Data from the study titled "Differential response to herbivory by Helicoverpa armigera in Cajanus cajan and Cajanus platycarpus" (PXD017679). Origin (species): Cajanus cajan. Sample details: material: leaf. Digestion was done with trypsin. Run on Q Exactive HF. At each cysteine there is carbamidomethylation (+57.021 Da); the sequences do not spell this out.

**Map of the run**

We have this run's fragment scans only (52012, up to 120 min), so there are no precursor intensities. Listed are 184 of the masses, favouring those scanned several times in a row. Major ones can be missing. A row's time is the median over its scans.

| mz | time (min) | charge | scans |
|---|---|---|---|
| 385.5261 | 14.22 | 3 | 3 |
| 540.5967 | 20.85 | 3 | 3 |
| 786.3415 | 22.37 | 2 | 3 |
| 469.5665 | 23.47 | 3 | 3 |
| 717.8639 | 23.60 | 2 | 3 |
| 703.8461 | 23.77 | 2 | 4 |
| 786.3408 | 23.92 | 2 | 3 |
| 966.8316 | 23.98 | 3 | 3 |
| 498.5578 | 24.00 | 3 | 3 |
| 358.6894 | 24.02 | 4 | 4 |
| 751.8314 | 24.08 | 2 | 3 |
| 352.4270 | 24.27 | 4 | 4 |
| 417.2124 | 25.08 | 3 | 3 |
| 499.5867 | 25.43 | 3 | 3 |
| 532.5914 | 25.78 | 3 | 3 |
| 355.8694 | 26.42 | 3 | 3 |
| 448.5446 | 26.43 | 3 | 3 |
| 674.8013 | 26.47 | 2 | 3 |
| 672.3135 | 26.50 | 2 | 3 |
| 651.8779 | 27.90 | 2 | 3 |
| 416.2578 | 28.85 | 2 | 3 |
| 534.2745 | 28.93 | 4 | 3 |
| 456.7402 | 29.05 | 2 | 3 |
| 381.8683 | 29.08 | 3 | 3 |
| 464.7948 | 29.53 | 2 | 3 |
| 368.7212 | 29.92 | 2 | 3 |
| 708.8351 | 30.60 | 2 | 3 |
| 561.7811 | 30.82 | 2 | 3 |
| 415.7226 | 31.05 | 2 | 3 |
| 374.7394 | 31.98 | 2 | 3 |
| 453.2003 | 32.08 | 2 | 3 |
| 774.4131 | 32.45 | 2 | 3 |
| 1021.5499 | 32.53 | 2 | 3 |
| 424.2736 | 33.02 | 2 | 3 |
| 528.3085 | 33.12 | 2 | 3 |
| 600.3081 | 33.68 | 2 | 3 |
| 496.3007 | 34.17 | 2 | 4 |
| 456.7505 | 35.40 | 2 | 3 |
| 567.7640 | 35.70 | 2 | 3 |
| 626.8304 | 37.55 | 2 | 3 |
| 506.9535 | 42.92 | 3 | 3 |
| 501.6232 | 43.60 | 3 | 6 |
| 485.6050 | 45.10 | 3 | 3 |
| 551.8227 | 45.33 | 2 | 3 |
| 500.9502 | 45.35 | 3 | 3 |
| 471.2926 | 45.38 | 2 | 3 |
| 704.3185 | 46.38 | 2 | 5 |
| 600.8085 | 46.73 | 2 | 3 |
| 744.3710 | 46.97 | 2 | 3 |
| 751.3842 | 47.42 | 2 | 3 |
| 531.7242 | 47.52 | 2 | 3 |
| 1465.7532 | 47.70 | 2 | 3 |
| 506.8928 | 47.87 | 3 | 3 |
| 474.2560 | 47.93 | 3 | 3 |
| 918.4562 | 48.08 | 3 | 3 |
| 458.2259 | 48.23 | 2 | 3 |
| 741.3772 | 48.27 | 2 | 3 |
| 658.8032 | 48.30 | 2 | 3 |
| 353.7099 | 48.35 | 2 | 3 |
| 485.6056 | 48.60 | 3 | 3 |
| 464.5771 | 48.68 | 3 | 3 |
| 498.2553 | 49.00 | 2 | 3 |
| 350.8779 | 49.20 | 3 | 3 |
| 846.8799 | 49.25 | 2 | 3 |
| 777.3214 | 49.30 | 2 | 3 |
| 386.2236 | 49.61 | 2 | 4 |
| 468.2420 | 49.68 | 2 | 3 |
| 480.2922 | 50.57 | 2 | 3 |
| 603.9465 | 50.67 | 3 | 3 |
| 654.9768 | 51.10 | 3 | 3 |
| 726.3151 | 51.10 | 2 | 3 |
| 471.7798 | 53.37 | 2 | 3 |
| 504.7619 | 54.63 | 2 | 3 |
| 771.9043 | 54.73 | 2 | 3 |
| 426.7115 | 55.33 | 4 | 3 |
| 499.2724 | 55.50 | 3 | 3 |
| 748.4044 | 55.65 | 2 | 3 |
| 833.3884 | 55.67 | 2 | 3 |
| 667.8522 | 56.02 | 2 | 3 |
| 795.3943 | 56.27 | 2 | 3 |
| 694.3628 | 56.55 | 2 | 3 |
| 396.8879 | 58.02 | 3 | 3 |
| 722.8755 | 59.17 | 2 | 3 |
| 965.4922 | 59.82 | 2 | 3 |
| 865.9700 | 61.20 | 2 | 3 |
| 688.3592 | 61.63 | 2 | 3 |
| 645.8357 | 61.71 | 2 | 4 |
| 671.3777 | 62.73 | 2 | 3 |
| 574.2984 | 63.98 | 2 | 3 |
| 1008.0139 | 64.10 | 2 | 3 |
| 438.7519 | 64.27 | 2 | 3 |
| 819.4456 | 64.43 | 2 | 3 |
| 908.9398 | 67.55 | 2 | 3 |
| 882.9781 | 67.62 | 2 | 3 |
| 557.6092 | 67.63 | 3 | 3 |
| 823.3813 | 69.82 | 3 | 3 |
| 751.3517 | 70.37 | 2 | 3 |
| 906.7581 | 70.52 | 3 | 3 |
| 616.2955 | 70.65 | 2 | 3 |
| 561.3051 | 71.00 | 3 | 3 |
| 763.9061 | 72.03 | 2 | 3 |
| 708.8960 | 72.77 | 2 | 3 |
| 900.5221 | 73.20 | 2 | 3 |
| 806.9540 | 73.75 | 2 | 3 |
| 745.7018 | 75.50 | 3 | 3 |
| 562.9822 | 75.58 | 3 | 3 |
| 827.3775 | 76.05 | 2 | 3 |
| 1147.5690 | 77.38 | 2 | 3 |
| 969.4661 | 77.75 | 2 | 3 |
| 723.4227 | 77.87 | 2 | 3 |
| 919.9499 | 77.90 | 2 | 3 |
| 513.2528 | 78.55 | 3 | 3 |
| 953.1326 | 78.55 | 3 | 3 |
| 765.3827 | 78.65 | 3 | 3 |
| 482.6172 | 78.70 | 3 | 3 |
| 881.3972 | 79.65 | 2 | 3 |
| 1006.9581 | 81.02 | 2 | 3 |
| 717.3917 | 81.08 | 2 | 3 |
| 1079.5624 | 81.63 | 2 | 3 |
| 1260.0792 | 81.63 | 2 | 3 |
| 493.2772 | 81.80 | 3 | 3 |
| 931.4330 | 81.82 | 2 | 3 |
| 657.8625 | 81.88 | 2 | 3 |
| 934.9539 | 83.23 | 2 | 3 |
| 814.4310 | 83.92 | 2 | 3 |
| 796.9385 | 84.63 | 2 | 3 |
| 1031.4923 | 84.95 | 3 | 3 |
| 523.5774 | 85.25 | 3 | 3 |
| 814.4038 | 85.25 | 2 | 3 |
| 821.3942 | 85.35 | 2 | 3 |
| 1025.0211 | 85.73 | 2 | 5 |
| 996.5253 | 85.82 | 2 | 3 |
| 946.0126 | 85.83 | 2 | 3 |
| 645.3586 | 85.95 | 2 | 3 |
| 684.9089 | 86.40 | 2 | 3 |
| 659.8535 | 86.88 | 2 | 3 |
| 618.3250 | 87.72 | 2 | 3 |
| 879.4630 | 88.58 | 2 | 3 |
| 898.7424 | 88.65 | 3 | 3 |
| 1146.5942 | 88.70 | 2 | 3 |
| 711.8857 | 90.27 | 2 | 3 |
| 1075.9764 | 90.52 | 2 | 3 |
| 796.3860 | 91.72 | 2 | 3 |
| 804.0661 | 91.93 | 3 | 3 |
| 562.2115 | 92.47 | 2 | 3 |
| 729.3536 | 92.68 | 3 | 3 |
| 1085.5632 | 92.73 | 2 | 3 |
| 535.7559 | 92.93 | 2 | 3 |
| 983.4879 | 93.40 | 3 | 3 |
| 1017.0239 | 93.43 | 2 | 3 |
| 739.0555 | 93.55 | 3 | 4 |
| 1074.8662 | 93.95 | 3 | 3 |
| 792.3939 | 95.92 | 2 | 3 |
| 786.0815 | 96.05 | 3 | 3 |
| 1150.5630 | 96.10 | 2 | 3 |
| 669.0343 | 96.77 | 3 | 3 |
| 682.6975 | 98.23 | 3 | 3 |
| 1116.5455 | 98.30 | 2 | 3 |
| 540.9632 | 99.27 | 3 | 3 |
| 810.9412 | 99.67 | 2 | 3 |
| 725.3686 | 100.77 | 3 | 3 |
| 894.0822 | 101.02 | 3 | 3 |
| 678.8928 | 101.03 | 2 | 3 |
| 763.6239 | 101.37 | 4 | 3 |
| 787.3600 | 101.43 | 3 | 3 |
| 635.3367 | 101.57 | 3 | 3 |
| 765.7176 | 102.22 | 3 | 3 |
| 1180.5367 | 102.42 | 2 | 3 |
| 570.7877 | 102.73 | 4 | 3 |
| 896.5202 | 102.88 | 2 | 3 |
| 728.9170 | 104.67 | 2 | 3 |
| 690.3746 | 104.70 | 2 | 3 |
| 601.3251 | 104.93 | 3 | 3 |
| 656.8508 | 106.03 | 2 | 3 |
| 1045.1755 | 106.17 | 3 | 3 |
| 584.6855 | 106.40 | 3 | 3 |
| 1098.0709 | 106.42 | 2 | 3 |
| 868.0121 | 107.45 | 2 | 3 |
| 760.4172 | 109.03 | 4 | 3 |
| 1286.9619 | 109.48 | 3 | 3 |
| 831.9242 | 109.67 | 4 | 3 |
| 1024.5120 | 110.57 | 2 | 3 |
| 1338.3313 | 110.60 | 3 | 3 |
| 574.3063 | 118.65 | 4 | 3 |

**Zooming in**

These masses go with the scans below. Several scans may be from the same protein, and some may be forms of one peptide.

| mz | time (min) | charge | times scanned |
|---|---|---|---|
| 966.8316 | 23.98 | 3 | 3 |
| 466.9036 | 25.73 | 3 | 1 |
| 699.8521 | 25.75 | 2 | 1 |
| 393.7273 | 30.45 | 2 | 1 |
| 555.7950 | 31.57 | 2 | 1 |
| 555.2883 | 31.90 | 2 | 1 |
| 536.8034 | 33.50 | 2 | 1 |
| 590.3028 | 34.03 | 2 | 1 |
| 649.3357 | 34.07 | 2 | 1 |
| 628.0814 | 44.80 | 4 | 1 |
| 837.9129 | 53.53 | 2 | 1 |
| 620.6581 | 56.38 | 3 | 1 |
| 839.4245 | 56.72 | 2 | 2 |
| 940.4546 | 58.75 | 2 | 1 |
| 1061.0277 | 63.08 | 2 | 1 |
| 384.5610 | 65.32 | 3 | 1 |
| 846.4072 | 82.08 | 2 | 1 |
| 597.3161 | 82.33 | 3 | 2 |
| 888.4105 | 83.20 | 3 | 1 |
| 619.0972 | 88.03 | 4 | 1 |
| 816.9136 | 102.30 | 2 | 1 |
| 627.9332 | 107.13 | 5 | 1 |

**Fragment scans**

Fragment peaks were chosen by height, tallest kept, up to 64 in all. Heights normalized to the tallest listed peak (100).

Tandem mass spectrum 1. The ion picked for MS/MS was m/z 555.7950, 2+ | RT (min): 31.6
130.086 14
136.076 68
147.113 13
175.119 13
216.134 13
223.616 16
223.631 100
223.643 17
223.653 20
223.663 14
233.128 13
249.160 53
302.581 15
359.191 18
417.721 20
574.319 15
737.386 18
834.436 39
Best match: YIPYSKPDK (strong)
Source protein: Mannosylglycoprotein endo-beta-mannosidase (KK1_007012, A0A151U4W1)
What each peak is:
immonium Y 136.076
a2 249.160
y7 834.436
y7++ 417.721
y3 359.191
y6 737.386
y5 574.319
y1-NH3 130.086
y1 147.113
int SK 216.134

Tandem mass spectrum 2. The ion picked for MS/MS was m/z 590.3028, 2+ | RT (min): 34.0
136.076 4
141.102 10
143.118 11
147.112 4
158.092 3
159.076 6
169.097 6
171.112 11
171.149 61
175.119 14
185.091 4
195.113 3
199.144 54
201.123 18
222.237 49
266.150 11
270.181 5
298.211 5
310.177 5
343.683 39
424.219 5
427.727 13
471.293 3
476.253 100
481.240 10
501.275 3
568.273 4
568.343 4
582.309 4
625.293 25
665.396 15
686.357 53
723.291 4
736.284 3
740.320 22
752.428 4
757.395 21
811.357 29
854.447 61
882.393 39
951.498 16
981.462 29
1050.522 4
Best match: VVVAADGSGNYK (very strong)
Source protein: Pectinesterase (KK1_011313, A0A151TYA9)
What each peak is:
a2 171.149
b2 199.144
y9 882.393
y8 811.357
y10 981.462
y6 625.293
y7 740.320
y4 481.240
y3 424.219
b3 298.211
y2 310.177
int VVA 270.181
y5 568.273
immonium Y 136.076
y1 147.112
y7-NH3 723.291

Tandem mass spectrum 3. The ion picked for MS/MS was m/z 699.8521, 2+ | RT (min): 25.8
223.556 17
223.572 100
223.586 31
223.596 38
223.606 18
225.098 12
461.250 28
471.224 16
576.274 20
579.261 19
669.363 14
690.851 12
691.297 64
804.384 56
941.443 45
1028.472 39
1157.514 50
Best match: KIESHIDDATGGR (very strong)
Source protein: Mannosylglycoprotein endo-beta-mannosidase (KK1_007012, A0A151U4W1)
What each peak is:
y7 691.297
y8 804.384
y11 1157.514
y9 941.443
y10 1028.472
y5 461.250
y6 576.274
y11++ 579.261
y9++ 471.224
parent-H2O++ 690.851
int SH 225.098

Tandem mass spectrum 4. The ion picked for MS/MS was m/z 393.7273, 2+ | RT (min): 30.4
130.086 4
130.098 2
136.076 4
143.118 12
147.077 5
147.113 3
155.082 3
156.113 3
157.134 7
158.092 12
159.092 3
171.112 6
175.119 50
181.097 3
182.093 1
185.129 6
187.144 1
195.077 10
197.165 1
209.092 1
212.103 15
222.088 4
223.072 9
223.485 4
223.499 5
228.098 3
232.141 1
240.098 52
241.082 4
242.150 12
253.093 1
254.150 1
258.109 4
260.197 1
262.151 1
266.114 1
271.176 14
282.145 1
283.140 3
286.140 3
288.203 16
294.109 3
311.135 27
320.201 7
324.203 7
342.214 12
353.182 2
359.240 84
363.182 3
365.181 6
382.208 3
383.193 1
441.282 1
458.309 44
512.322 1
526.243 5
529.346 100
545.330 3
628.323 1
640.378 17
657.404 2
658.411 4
Best match: EQAVALR (very strong)
Source protein: Pectinesterase (KK1_011313, A0A151TYA9)
What each peak is:
y5 529.346
y3 359.240
b2-H2O 240.098
y1 175.119
y4 458.309
b3-H2O 311.135
y6-NH3 640.378
y2 288.203
y2-NH3 271.176
int AV-CO 143.118
y1-NH3 158.092
y3-NH3 342.214
int AVA 242.150
int AL-CO 157.134
int AV 171.112
int AL 185.129
b2 258.109
b2-NH3 241.082
y6 657.404
y4-NH3 441.282
y5-NH3 512.322

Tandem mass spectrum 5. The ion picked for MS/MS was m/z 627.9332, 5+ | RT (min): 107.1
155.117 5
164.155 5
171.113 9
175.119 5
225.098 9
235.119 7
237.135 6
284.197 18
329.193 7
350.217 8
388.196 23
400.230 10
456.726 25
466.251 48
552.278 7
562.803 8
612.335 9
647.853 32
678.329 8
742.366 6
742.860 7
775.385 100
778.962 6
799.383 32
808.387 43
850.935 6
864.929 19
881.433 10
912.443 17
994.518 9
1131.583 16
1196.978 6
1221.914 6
Best match: HSLDVTDILHPDGTNLLAVLVHPPDHPGR (very strong)
Source protein: a variant or close relative of Mannosylglycoprotein endo-beta-mannosidase (KK1_007012, A0A151U4W1)
What each peak is:
y7 775.385
y4 466.251
b15++ 808.387
b15-H2O++ 799.383
y12++ 647.853
y8++ 456.726
y7++ 388.196
b16++ 864.929
int LAV 284.197
y8 912.443
b10 1131.583
b8 881.433
b2 225.098
int AV 171.113
y11++ 612.335
b9 994.518
y6 678.329
int LVH 350.217
y10++ 562.803
b5 552.278
y3 329.193
int HP 235.119
b14-H2O++ 742.366
int VH 237.135
y1 175.119

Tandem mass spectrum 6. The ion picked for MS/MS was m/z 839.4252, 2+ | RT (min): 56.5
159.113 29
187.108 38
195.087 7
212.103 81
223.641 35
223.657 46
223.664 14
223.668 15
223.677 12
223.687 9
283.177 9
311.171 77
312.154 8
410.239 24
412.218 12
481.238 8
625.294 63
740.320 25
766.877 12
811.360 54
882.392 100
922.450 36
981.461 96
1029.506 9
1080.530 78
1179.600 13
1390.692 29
Relative to scan 2, this peptide measures about 498.24 Da heavier. The peaks in common include that scan's y4, y6, y7, y8, y9 and y10.
Best match: SVTPNVVVAADGSGNYK (very strong)
Source protein: Pectinesterase (KK1_011313, A0A151TYA9)
What each peak is:
y9 882.392
y10 981.461
int PN 212.103
y11 1080.530
int PNV 311.171
y6 625.294
y8 811.360
b2 187.108
a2 159.113
y14 1390.692
y7 740.320
int PNVV 410.239
y12 1179.600
int VTPN 412.218
y4 481.238

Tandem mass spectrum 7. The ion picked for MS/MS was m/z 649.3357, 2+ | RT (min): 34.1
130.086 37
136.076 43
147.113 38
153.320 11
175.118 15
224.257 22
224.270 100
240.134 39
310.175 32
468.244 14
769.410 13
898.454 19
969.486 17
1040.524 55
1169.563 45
Best match: KEAAESTLSAYK (very strong)
Source protein: 14-3-3-like protein A (KK1_005196, A0A151TZY1)
What each peak is:
y10 1040.524
y11 1169.563
immonium Y 136.076
b2-H2O 240.134
y1 147.113
y1-NH3 130.086
y2 310.175
y8 898.454
y9 969.486
y4 468.244
y7 769.410

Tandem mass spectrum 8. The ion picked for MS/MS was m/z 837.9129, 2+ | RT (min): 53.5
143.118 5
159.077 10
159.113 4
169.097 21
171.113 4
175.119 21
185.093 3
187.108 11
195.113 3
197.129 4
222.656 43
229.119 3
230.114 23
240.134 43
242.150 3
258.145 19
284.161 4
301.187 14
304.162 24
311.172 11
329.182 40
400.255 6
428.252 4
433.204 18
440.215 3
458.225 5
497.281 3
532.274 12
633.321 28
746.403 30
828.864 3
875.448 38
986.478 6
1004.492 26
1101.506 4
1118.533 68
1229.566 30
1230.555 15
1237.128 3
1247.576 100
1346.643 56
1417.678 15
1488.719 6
Best match: VSAAVENEELTVEER (very strong)
Source protein: 14-3-3-like protein A (KK1_005196, A0A151TZY1)
What each peak is:
y10 1247.576
y9 1118.533
y11 1346.643
b3-H2O 240.134
b4 329.182
y7 875.448
y10-H2O 1229.566
y6 746.403
y5 633.321
y8 1004.492
y2 304.162
int SAA 230.114
y1 175.119
b2-H2O 169.097
b3 258.145
y3 433.204
y12 1417.678
y10-NH3 1230.555
a4 301.187
y4 532.274
b2 187.108
b4-H2O 311.172
int SA 159.077
y13 1488.719
y8-H2O 986.478
a5 400.255
int AV-CO 143.118
int AV 171.113
b5 428.252
y9-NH3 1101.506
a2 159.113
int VE 229.119
int AAV 242.150

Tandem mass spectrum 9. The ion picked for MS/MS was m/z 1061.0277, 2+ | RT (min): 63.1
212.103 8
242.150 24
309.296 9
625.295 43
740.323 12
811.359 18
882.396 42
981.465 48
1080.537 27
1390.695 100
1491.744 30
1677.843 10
Relative to scan 6, this peptide measures about 443.20 Da heavier. Recurring here: scan 6's y6, y7, y8, y9, y10, y11 and y14.
Best match: LQSDSVTPNVVVAADGSGNYK (very strong)
Source protein: Pectinesterase (KK1_011313, A0A151TYA9)
What each peak is:
y14 1390.695
y10 981.465
y6 625.295
y9 882.396
y15 1491.744
y11 1080.537
b2 242.150
y8 811.359
y7 740.323
y17 1677.843
int PN 212.103

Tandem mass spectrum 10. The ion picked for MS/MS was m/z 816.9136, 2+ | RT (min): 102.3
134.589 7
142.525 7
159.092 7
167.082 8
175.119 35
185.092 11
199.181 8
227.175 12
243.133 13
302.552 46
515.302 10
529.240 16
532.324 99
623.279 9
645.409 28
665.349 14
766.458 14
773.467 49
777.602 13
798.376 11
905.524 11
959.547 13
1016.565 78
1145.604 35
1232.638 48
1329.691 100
Best match: ATMPSEGWQIPLFR (very strong)
Source protein: Mannosylglycoprotein endo-beta-mannosidase (KK1_007012, A0A151U4W1)
What each peak is:
y11 1329.691
y4 532.324
y8 1016.565
y6 773.467
y10 1232.638
y9 1145.604
y1 175.119
y5 645.409
y11++ 665.349
y7 959.547
int PS 185.092
y4-NH3 515.302
int PS-H2O 167.082
immonium W 159.092

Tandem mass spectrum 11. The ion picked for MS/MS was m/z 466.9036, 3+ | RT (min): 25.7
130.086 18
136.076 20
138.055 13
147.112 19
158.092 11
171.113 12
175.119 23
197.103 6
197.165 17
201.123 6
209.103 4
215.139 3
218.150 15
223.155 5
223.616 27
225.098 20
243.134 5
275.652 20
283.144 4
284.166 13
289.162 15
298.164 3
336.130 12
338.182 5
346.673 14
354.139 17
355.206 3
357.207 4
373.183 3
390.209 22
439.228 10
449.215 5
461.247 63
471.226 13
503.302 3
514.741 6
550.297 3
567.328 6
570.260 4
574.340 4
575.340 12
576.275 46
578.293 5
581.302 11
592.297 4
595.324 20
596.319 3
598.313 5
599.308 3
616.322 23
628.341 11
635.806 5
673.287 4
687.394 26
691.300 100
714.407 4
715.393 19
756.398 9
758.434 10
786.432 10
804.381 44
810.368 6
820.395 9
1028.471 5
Same neutral mass as scan 3, at another charge and at about the same time. Recurring here: scan 3's y5, y6, y7, y8, y9++ and y10.
Best match: KIESHIDDATGGR (very strong)
Source protein: Mannosylglycoprotein endo-beta-mannosidase (KK1_007012, A0A151U4W1)
What each peak is:
y7 691.300
y5 461.247
y6 576.275
y8 804.381
y1 175.119
y4 390.209
b5 595.324
int SH 225.098
int ESH 354.139
y3 289.162
y9++ 471.226
int ESH-H2O 336.130
y1-NH3 158.092
int SH-CO 197.103
y10++ 514.741
a5 567.328
int SHI 338.182
b5-NH3 578.293
y10 1028.471
int IE 243.134
y12++ 635.806
y11-H2O++ 570.260
y7-H2O 673.287
b5++ 298.164
int IE-CO 215.139
y4-NH3 373.183

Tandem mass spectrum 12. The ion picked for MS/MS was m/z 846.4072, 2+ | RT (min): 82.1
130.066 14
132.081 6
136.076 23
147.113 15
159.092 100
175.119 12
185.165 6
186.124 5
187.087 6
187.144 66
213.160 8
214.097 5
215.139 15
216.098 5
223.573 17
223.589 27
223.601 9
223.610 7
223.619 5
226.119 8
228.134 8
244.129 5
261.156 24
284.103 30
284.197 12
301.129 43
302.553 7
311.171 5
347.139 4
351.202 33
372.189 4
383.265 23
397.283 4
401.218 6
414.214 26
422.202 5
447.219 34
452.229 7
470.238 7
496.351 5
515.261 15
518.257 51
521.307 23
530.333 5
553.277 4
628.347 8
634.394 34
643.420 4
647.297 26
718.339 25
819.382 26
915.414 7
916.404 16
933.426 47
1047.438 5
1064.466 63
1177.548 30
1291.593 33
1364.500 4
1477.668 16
Best match: TIWNLMNTAEAGENK (very strong)
Source protein: Sucrose-phosphate synthase (KK1_025846, A0A151SBP4)
What each peak is:
immonium W 159.092
a2 187.144
y10 1064.466
y5 518.257
y9 933.426
int WN 301.129
y4 447.219
y12 1291.593
y11 1177.548
y8 819.382
int IWN 414.214
y6 647.297
y7 718.339
y2 261.156
y9-NH3 916.404
y13 1477.668
b4 515.261
y1 147.113
b2 215.139
int NL 228.134
b5 628.347
y9-H2O 915.414
b3 401.218
y10-NH3 1047.438
y2-NH3 244.129
int NT 216.098
y3-H2O 372.189
int MNT 347.139

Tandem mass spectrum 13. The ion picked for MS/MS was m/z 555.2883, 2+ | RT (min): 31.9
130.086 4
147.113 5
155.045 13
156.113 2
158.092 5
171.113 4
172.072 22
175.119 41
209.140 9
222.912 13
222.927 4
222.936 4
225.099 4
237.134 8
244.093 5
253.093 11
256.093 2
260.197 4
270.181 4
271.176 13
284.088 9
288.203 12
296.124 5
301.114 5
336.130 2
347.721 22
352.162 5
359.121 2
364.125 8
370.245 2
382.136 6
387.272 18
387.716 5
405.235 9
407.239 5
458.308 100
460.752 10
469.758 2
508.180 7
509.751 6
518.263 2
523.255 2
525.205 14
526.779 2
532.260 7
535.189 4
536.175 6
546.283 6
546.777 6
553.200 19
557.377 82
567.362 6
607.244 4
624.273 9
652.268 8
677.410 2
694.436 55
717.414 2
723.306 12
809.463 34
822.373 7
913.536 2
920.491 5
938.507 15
Best match: GNEDHVAVIR (very strong)
Source protein: 14-3-3-like protein A (KK1_005196, A0A151TZY1)
What each peak is:
y4 458.308
y5 557.377
y6 694.436
y1 175.119
y7 809.463
y6++ 347.721
b2 172.072
b5 553.200
y3 387.272
y8 938.507
a5 525.205
b2-NH3 155.045
y2-NH3 271.176
y2 288.203
b7 723.306
int DH 253.093
y8-H2O++ 460.752
a6 624.273
y7++ 405.235
b3-NH3 284.088
int HV-CO 209.140
b6 652.268
int EDH-H2O 364.125
int HV 237.134
b8 822.373
parent-NH3++ 546.777
b5-NH3 536.175
parent-H2O++ 546.283
int EDH 382.136
y8-H2O 920.491
y1-NH3 158.092
int NE 244.093
int DHV 352.162
int HVAV 407.239
b3 301.114
int VA 171.113
int DH-CO 225.099
b5-H2O 535.189
int VAV 270.181
y9++ 526.779
y3-NH3 370.245
y8++ 469.758
y9-NH3++ 518.263
y6-NH3 677.410
int NED 359.121

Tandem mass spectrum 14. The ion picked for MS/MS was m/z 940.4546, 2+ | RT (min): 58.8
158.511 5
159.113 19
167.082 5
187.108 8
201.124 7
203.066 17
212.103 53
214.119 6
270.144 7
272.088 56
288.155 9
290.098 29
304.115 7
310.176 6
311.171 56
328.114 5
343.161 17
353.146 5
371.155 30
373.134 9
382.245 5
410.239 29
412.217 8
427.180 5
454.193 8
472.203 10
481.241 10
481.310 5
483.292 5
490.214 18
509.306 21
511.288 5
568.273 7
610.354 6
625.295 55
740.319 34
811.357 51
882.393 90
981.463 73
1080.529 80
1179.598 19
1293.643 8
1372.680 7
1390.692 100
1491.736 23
Compared with scan 6, this peptide measures about 202.06 Da heavier. Shared peaks include that scan's y6, y7, y8, y9, y10, y11, y12 and y14.
Best match: SDSVTPNVVVAADGSGNYK (very strong)
Source protein: Pectinesterase (KK1_011313, A0A151TYA9)
What each peak is:
y14 1390.692
y9 882.393
y11 1080.529
y10 981.463
b3-H2O 272.088
int PNV 311.171
y6 625.295
int PN 212.103
y8 811.357
y7 740.319
b4-H2O 371.155
int PNVV 410.239
b3 290.098
y15 1491.736
int PNVVV 509.306
y12 1179.598
int SV-CO 159.113
b5 490.214
b2 203.066
b5-H2O 472.203
y4 481.241
int SVT 288.155
y13 1293.643
int VTPN 412.217
int SV 187.108
int VT 201.124
y14-H2O 1372.680
int SVT-H2O 270.144
y5 568.273
int NV 214.119
y2 310.176

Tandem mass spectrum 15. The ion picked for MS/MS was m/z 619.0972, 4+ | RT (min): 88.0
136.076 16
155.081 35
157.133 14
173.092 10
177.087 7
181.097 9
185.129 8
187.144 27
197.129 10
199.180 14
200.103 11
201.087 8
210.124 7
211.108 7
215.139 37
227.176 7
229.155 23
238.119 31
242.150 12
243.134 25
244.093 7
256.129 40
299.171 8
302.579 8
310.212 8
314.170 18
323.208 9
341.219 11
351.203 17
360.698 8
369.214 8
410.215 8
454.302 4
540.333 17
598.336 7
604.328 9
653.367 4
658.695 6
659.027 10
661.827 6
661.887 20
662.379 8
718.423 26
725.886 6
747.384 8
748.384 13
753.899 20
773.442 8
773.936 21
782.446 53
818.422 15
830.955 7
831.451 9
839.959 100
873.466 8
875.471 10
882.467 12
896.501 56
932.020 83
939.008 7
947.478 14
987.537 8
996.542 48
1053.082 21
Best match: unassigned

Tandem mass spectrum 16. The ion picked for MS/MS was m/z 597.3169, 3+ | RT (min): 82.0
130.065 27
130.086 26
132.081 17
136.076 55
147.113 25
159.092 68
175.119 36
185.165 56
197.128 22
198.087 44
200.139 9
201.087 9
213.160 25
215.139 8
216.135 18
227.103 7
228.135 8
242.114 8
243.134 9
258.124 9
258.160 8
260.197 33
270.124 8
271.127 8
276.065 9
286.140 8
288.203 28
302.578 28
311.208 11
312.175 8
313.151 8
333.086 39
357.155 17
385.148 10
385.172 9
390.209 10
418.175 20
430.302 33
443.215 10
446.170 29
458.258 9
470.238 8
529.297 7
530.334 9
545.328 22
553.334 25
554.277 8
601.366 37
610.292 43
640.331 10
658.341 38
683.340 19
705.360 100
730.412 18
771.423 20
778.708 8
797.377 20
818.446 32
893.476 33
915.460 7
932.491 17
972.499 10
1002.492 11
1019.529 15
Best match: SKIEAELSNICDGILK (very strong)
Source protein: 14-3-3-like protein A (KK1_005196, A0A151TZY1)
What each peak is:
y6 705.360
int CDG 333.086
b6 658.341
y4 430.302
y2 260.197
y7 818.446
int ICDG 446.170
y1-NH3 130.086
y1 147.113
y5 545.328
b7 771.423
b2 216.135
y8 932.491
y9-NH3 1002.492
b3-H2O 311.208
b6-H2O 640.331
b9 972.499
int IEAE 443.215
b4 458.258
int DGI 286.140
b5 529.297
y8-NH3 915.460

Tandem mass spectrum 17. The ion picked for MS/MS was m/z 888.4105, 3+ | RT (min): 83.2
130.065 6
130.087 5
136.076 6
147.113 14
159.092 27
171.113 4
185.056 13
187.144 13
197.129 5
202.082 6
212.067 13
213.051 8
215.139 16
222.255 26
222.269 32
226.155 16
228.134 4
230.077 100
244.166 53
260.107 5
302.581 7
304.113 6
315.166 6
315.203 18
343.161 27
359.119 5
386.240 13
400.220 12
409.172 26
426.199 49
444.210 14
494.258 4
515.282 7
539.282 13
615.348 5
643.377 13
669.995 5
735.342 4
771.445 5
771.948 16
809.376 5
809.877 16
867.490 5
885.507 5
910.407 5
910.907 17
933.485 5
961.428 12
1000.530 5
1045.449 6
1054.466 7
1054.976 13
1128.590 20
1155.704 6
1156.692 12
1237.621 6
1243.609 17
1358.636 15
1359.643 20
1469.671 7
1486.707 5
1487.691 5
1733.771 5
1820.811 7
Best match: DNLTLWTSDMQDDGADEIKEAAPK (very strong)
Source protein: 14-3-3-like protein A (KK1_005196, A0A151TZY1)
What each peak is:
b2 230.077
y2 244.166
b4-H2O 426.199
b3 343.161
immonium W 159.092
y11 1128.590
y13 iso1 1359.643
y3 315.203
y12 1243.609
int LT 215.139
y2-H2O 226.155
y13 1358.636
y1 147.113
b4 444.210
y4 386.240
b5-H2O 539.282
y6 643.377
b2-H2O 212.067
int LT-CO 187.144
int KEAA 400.220
b2-NH3 213.051
y5 515.282
y14-NH3 1469.671
a2 202.082
y19-NH3++ 1045.449
int TSD 304.113
a3 315.166
y9 1000.530
y17++ 910.407
y15++ 809.376
y1-NH3 130.087
int MQ 260.107
y8 885.507
int QDD 359.119
int LT-H2O 197.129
y8-H2O 867.490
y14 1486.707
y14-NH3++ 735.342
int NL 228.134

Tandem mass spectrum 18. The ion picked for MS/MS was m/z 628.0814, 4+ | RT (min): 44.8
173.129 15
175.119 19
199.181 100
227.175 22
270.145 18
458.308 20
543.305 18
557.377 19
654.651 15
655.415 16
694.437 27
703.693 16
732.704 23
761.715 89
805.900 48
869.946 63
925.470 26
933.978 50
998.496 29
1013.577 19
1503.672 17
Relative to scan 13, this peptide measures about 1399.73 Da heavier. Recurring here: that scan's y1, y4, y5 and y6.
Best match: IISSIEQKEESRGNEDHVAVIR (very strong)
Source protein: 14-3-3-like protein A (KK1_005196, A0A151TZY1)
What each peak is:
a2 199.181
y20+++ 761.715
y15++ 869.946
y16++ 933.978
y14++ 805.900
y17++ 998.496
y6 694.437
y16-NH3++ 925.470
y19+++ 732.704
b2 227.175
y4 458.308
y1 175.119
y5 557.377
y18+++ 703.693

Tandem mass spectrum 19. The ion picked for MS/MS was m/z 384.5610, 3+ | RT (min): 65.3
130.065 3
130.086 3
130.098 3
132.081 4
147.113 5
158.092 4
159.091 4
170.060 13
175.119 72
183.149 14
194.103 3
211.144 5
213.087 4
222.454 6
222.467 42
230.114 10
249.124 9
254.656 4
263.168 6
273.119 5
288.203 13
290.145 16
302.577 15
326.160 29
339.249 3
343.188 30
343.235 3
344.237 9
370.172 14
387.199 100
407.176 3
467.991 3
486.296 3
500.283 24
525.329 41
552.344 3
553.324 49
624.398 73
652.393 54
Best match: WRPIVLPDR (very strong)
Source protein: 1-deoxy-D-xylulose-5-phosphate synthase (KK1_042307, A0A151R1U1)
What each peak is:
y3 387.199
a5 624.398
y1 175.119
b5 652.393
b4 553.324
a4 525.329
b2 343.188
b2-NH3 326.160
y4 500.283
y2 290.145
int PI-CO 183.149
y3-NH3 370.172
y2-NH3 273.119
int PI 211.144
y1-NH3 158.092
immonium W 159.091
int PD 213.087
y3++ 194.103

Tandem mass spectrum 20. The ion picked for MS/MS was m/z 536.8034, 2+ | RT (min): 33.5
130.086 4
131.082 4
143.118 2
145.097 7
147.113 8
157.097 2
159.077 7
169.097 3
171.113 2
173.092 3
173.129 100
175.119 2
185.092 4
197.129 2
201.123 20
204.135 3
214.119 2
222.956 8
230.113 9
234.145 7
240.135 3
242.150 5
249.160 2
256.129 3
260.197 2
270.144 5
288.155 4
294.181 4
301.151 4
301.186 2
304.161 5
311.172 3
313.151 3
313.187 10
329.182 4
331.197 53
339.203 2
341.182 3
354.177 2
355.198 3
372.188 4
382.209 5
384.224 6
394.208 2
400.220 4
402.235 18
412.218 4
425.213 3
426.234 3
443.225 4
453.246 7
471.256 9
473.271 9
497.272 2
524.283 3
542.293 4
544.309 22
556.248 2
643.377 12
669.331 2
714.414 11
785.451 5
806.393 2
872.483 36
Best match: TVSAAVAAAPSK (very strong)
Source protein: Pectinesterase (KK1_011313, A0A151TYA9)
What each peak is:
a2 173.129
y3 331.197
y10 872.483
y6 544.309
b2 201.123
y4 402.235
y7 643.377
y8 714.414
y3-H2O 313.187
y5 473.271
int SAA 230.113
y1 147.113
int SA 159.077
y2 234.145
y4-H2O 384.224
b3-H2O 270.144
int AAV 242.150
y9 785.451
int VSAA 329.182
int SA-CO 131.082
b5-H2O 412.218
b3 288.155
int PS 185.092
y1-NH3 130.086
int AAP 240.135
b4-H2O 341.182
int AAAP 311.172
int APS 256.129
int AP 169.097
int AV 171.113
int AAA 214.119
int PS-CO 157.097
int AV-CO 143.118

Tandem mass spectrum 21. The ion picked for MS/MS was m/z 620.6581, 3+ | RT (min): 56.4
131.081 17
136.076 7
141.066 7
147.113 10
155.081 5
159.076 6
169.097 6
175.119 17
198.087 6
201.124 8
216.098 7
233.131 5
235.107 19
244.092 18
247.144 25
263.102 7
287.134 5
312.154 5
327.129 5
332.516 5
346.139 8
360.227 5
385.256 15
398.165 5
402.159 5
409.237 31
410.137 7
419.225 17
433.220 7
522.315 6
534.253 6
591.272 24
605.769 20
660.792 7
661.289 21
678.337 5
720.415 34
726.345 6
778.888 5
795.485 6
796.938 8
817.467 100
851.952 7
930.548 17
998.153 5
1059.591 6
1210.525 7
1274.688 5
Best match: SAQDIANTELPPTHPIR (very strong)
Source protein: 14-3-3-like protein A (KK1_005196, A0A151TZY1)
What each peak is:
y7 817.467
y6 720.415
y7++ 409.237
int QD 244.092
a2 131.081
y1 175.119
y8 930.548
y3 385.256
b2-H2O 141.066
int NT 216.098
int PPTH 433.220
b2 159.076
int NT-H2O 198.087
y9 1059.591
y4 522.315
y11 1274.688
b4 402.159
b3 287.134

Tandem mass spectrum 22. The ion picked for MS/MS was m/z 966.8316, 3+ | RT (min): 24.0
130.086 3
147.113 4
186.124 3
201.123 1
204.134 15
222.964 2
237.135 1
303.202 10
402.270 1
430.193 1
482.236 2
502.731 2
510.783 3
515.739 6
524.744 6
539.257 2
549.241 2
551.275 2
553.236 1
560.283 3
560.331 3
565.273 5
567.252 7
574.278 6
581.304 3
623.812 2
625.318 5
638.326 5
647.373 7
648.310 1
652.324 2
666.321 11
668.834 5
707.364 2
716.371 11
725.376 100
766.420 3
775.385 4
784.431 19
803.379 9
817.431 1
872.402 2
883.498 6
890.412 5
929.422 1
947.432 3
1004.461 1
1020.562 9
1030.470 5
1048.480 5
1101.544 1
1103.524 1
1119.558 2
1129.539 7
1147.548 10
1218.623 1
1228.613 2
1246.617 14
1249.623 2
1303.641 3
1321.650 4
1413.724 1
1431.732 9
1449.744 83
Best match: unknown

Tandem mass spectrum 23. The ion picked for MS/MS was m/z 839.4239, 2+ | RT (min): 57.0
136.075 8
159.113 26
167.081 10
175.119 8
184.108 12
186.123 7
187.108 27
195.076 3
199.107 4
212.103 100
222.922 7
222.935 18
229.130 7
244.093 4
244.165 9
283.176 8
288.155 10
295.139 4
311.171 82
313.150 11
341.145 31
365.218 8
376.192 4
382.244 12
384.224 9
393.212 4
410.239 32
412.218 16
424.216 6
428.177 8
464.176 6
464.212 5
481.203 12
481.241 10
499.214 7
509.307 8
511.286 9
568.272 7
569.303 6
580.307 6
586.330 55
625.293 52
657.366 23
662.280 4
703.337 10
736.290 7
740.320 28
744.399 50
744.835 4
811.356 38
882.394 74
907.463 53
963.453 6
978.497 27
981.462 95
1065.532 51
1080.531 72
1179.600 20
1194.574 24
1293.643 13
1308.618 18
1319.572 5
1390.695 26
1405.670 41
The same precursor as scan 6. The peaks in common include that scan's y6, y7, y8, y9, y10, y11, y12 and y14.
Best match: SVTPNVVVAADGSGNYK (very strong)
Source protein: Pectinesterase (KK1_011313, A0A151TYA9)
What each peak is:
y10 981.462
int PNV 311.171
y9 882.394
y11 1080.531
y6 625.293
y8 811.356
int PNVV 410.239
y7 740.320
b2 187.108
a2 159.113
y14 1390.695
y12 1179.600
int VTPN 412.218
y13 1293.643
int TPN 313.150
y4 481.241
b3 288.155
immonium Y 136.075
int PNVVV 509.307
y5 568.272
b6-H2O 580.307
y10-H2O 963.453
y3 424.216
y4-NH3 464.212
int ADG 244.093
int TPN-H2O 295.139

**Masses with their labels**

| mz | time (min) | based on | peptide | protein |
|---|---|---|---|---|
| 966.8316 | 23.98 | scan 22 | unknown | - |
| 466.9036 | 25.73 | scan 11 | KIESHIDDATGGR | Mannosylglycoprotein endo-beta-mannosidase (A0A151U4W1) |
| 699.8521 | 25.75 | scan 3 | KIESHIDDATGGR | Mannosylglycoprotein endo-beta-mannosidase (A0A151U4W1) |
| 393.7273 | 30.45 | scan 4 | EQAVALR | Pectinesterase (A0A151TYA9) |
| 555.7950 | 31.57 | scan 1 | YIPYSKPDK | Mannosylglycoprotein endo-beta-mannosidase (A0A151U4W1) |
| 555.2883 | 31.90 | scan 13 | GNEDHVAVIR | 14-3-3-like protein A (A0A151TZY1) |
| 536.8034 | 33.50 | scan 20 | TVSAAVAAAPSK | Pectinesterase (A0A151TYA9) |
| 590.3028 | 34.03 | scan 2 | VVVAADGSGNYK | Pectinesterase (A0A151TYA9) |
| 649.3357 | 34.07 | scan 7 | KEAAESTLSAYK | 14-3-3-like protein A (A0A151TZY1) |
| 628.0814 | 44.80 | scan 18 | IISSIEQKEESRGNEDHVAVIR | 14-3-3-like protein A (A0A151TZY1) |
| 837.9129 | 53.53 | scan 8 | VSAAVENEELTVEER | 14-3-3-like protein A (A0A151TZY1) |
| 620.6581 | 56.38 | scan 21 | SAQDIANTELPPTHPIR | 14-3-3-like protein A (A0A151TZY1) |
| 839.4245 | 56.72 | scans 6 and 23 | SVTPNVVVAADGSGNYK | Pectinesterase (A0A151TYA9) |
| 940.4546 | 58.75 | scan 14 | SDSVTPNVVVAADGSGNYK | Pectinesterase (A0A151TYA9) |
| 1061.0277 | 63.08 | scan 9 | LQSDSVTPNVVVAADGSGNYK | Pectinesterase (A0A151TYA9) |
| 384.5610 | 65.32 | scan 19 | WRPIVLPDR | 1-deoxy-D-xylulose-5-phosphate synthase (A0A151R1U1) |
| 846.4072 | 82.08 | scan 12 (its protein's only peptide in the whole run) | TIWNLMNTAEAGENK | Sucrose-phosphate synthase (A0A151SBP4) (rests on one peptide) |
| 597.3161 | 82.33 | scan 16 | SKIEAELSNICDGILK | 14-3-3-like protein A (A0A151TZY1) |
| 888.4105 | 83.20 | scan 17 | DNLTLWTSDMQDDGADEIKEAAPK | 14-3-3-like protein A (A0A151TZY1) |
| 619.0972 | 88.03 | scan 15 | unknown | - |
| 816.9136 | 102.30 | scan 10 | ATMPSEGWQIPLFR | Mannosylglycoprotein endo-beta-mannosidase (A0A151U4W1) |
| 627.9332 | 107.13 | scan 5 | HSLDVTDILHPDGTNLLAVLVHPPDHPGR | a variant or close relative of Mannosylglycoprotein endo-beta-mannosidase (A0A151U4W1) |

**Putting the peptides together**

- Scans 1, 3, 5, 10 and 11: 4 peptides of Mannosylglycoprotein endo-beta-mannosidase (KK1_007012, A0A151U4W1) or of its close relatives.
- Scans 2, 4, 6, 9, 14, 20 and 23: 6 peptides of Pectinesterase (KK1_011313, A0A151TYA9). These scans cover residues 252-284 and 364-370 of its 571 residues.
- Scans 7, 8, 13, 16, 17, 18 and 21: 7 peptides of 14-3-3-like protein A (KK1_005196, A0A151TZY1). These scans cover residues 34-48, 68-89, 93-108, 148-176 and 232-255 of its 261 residues.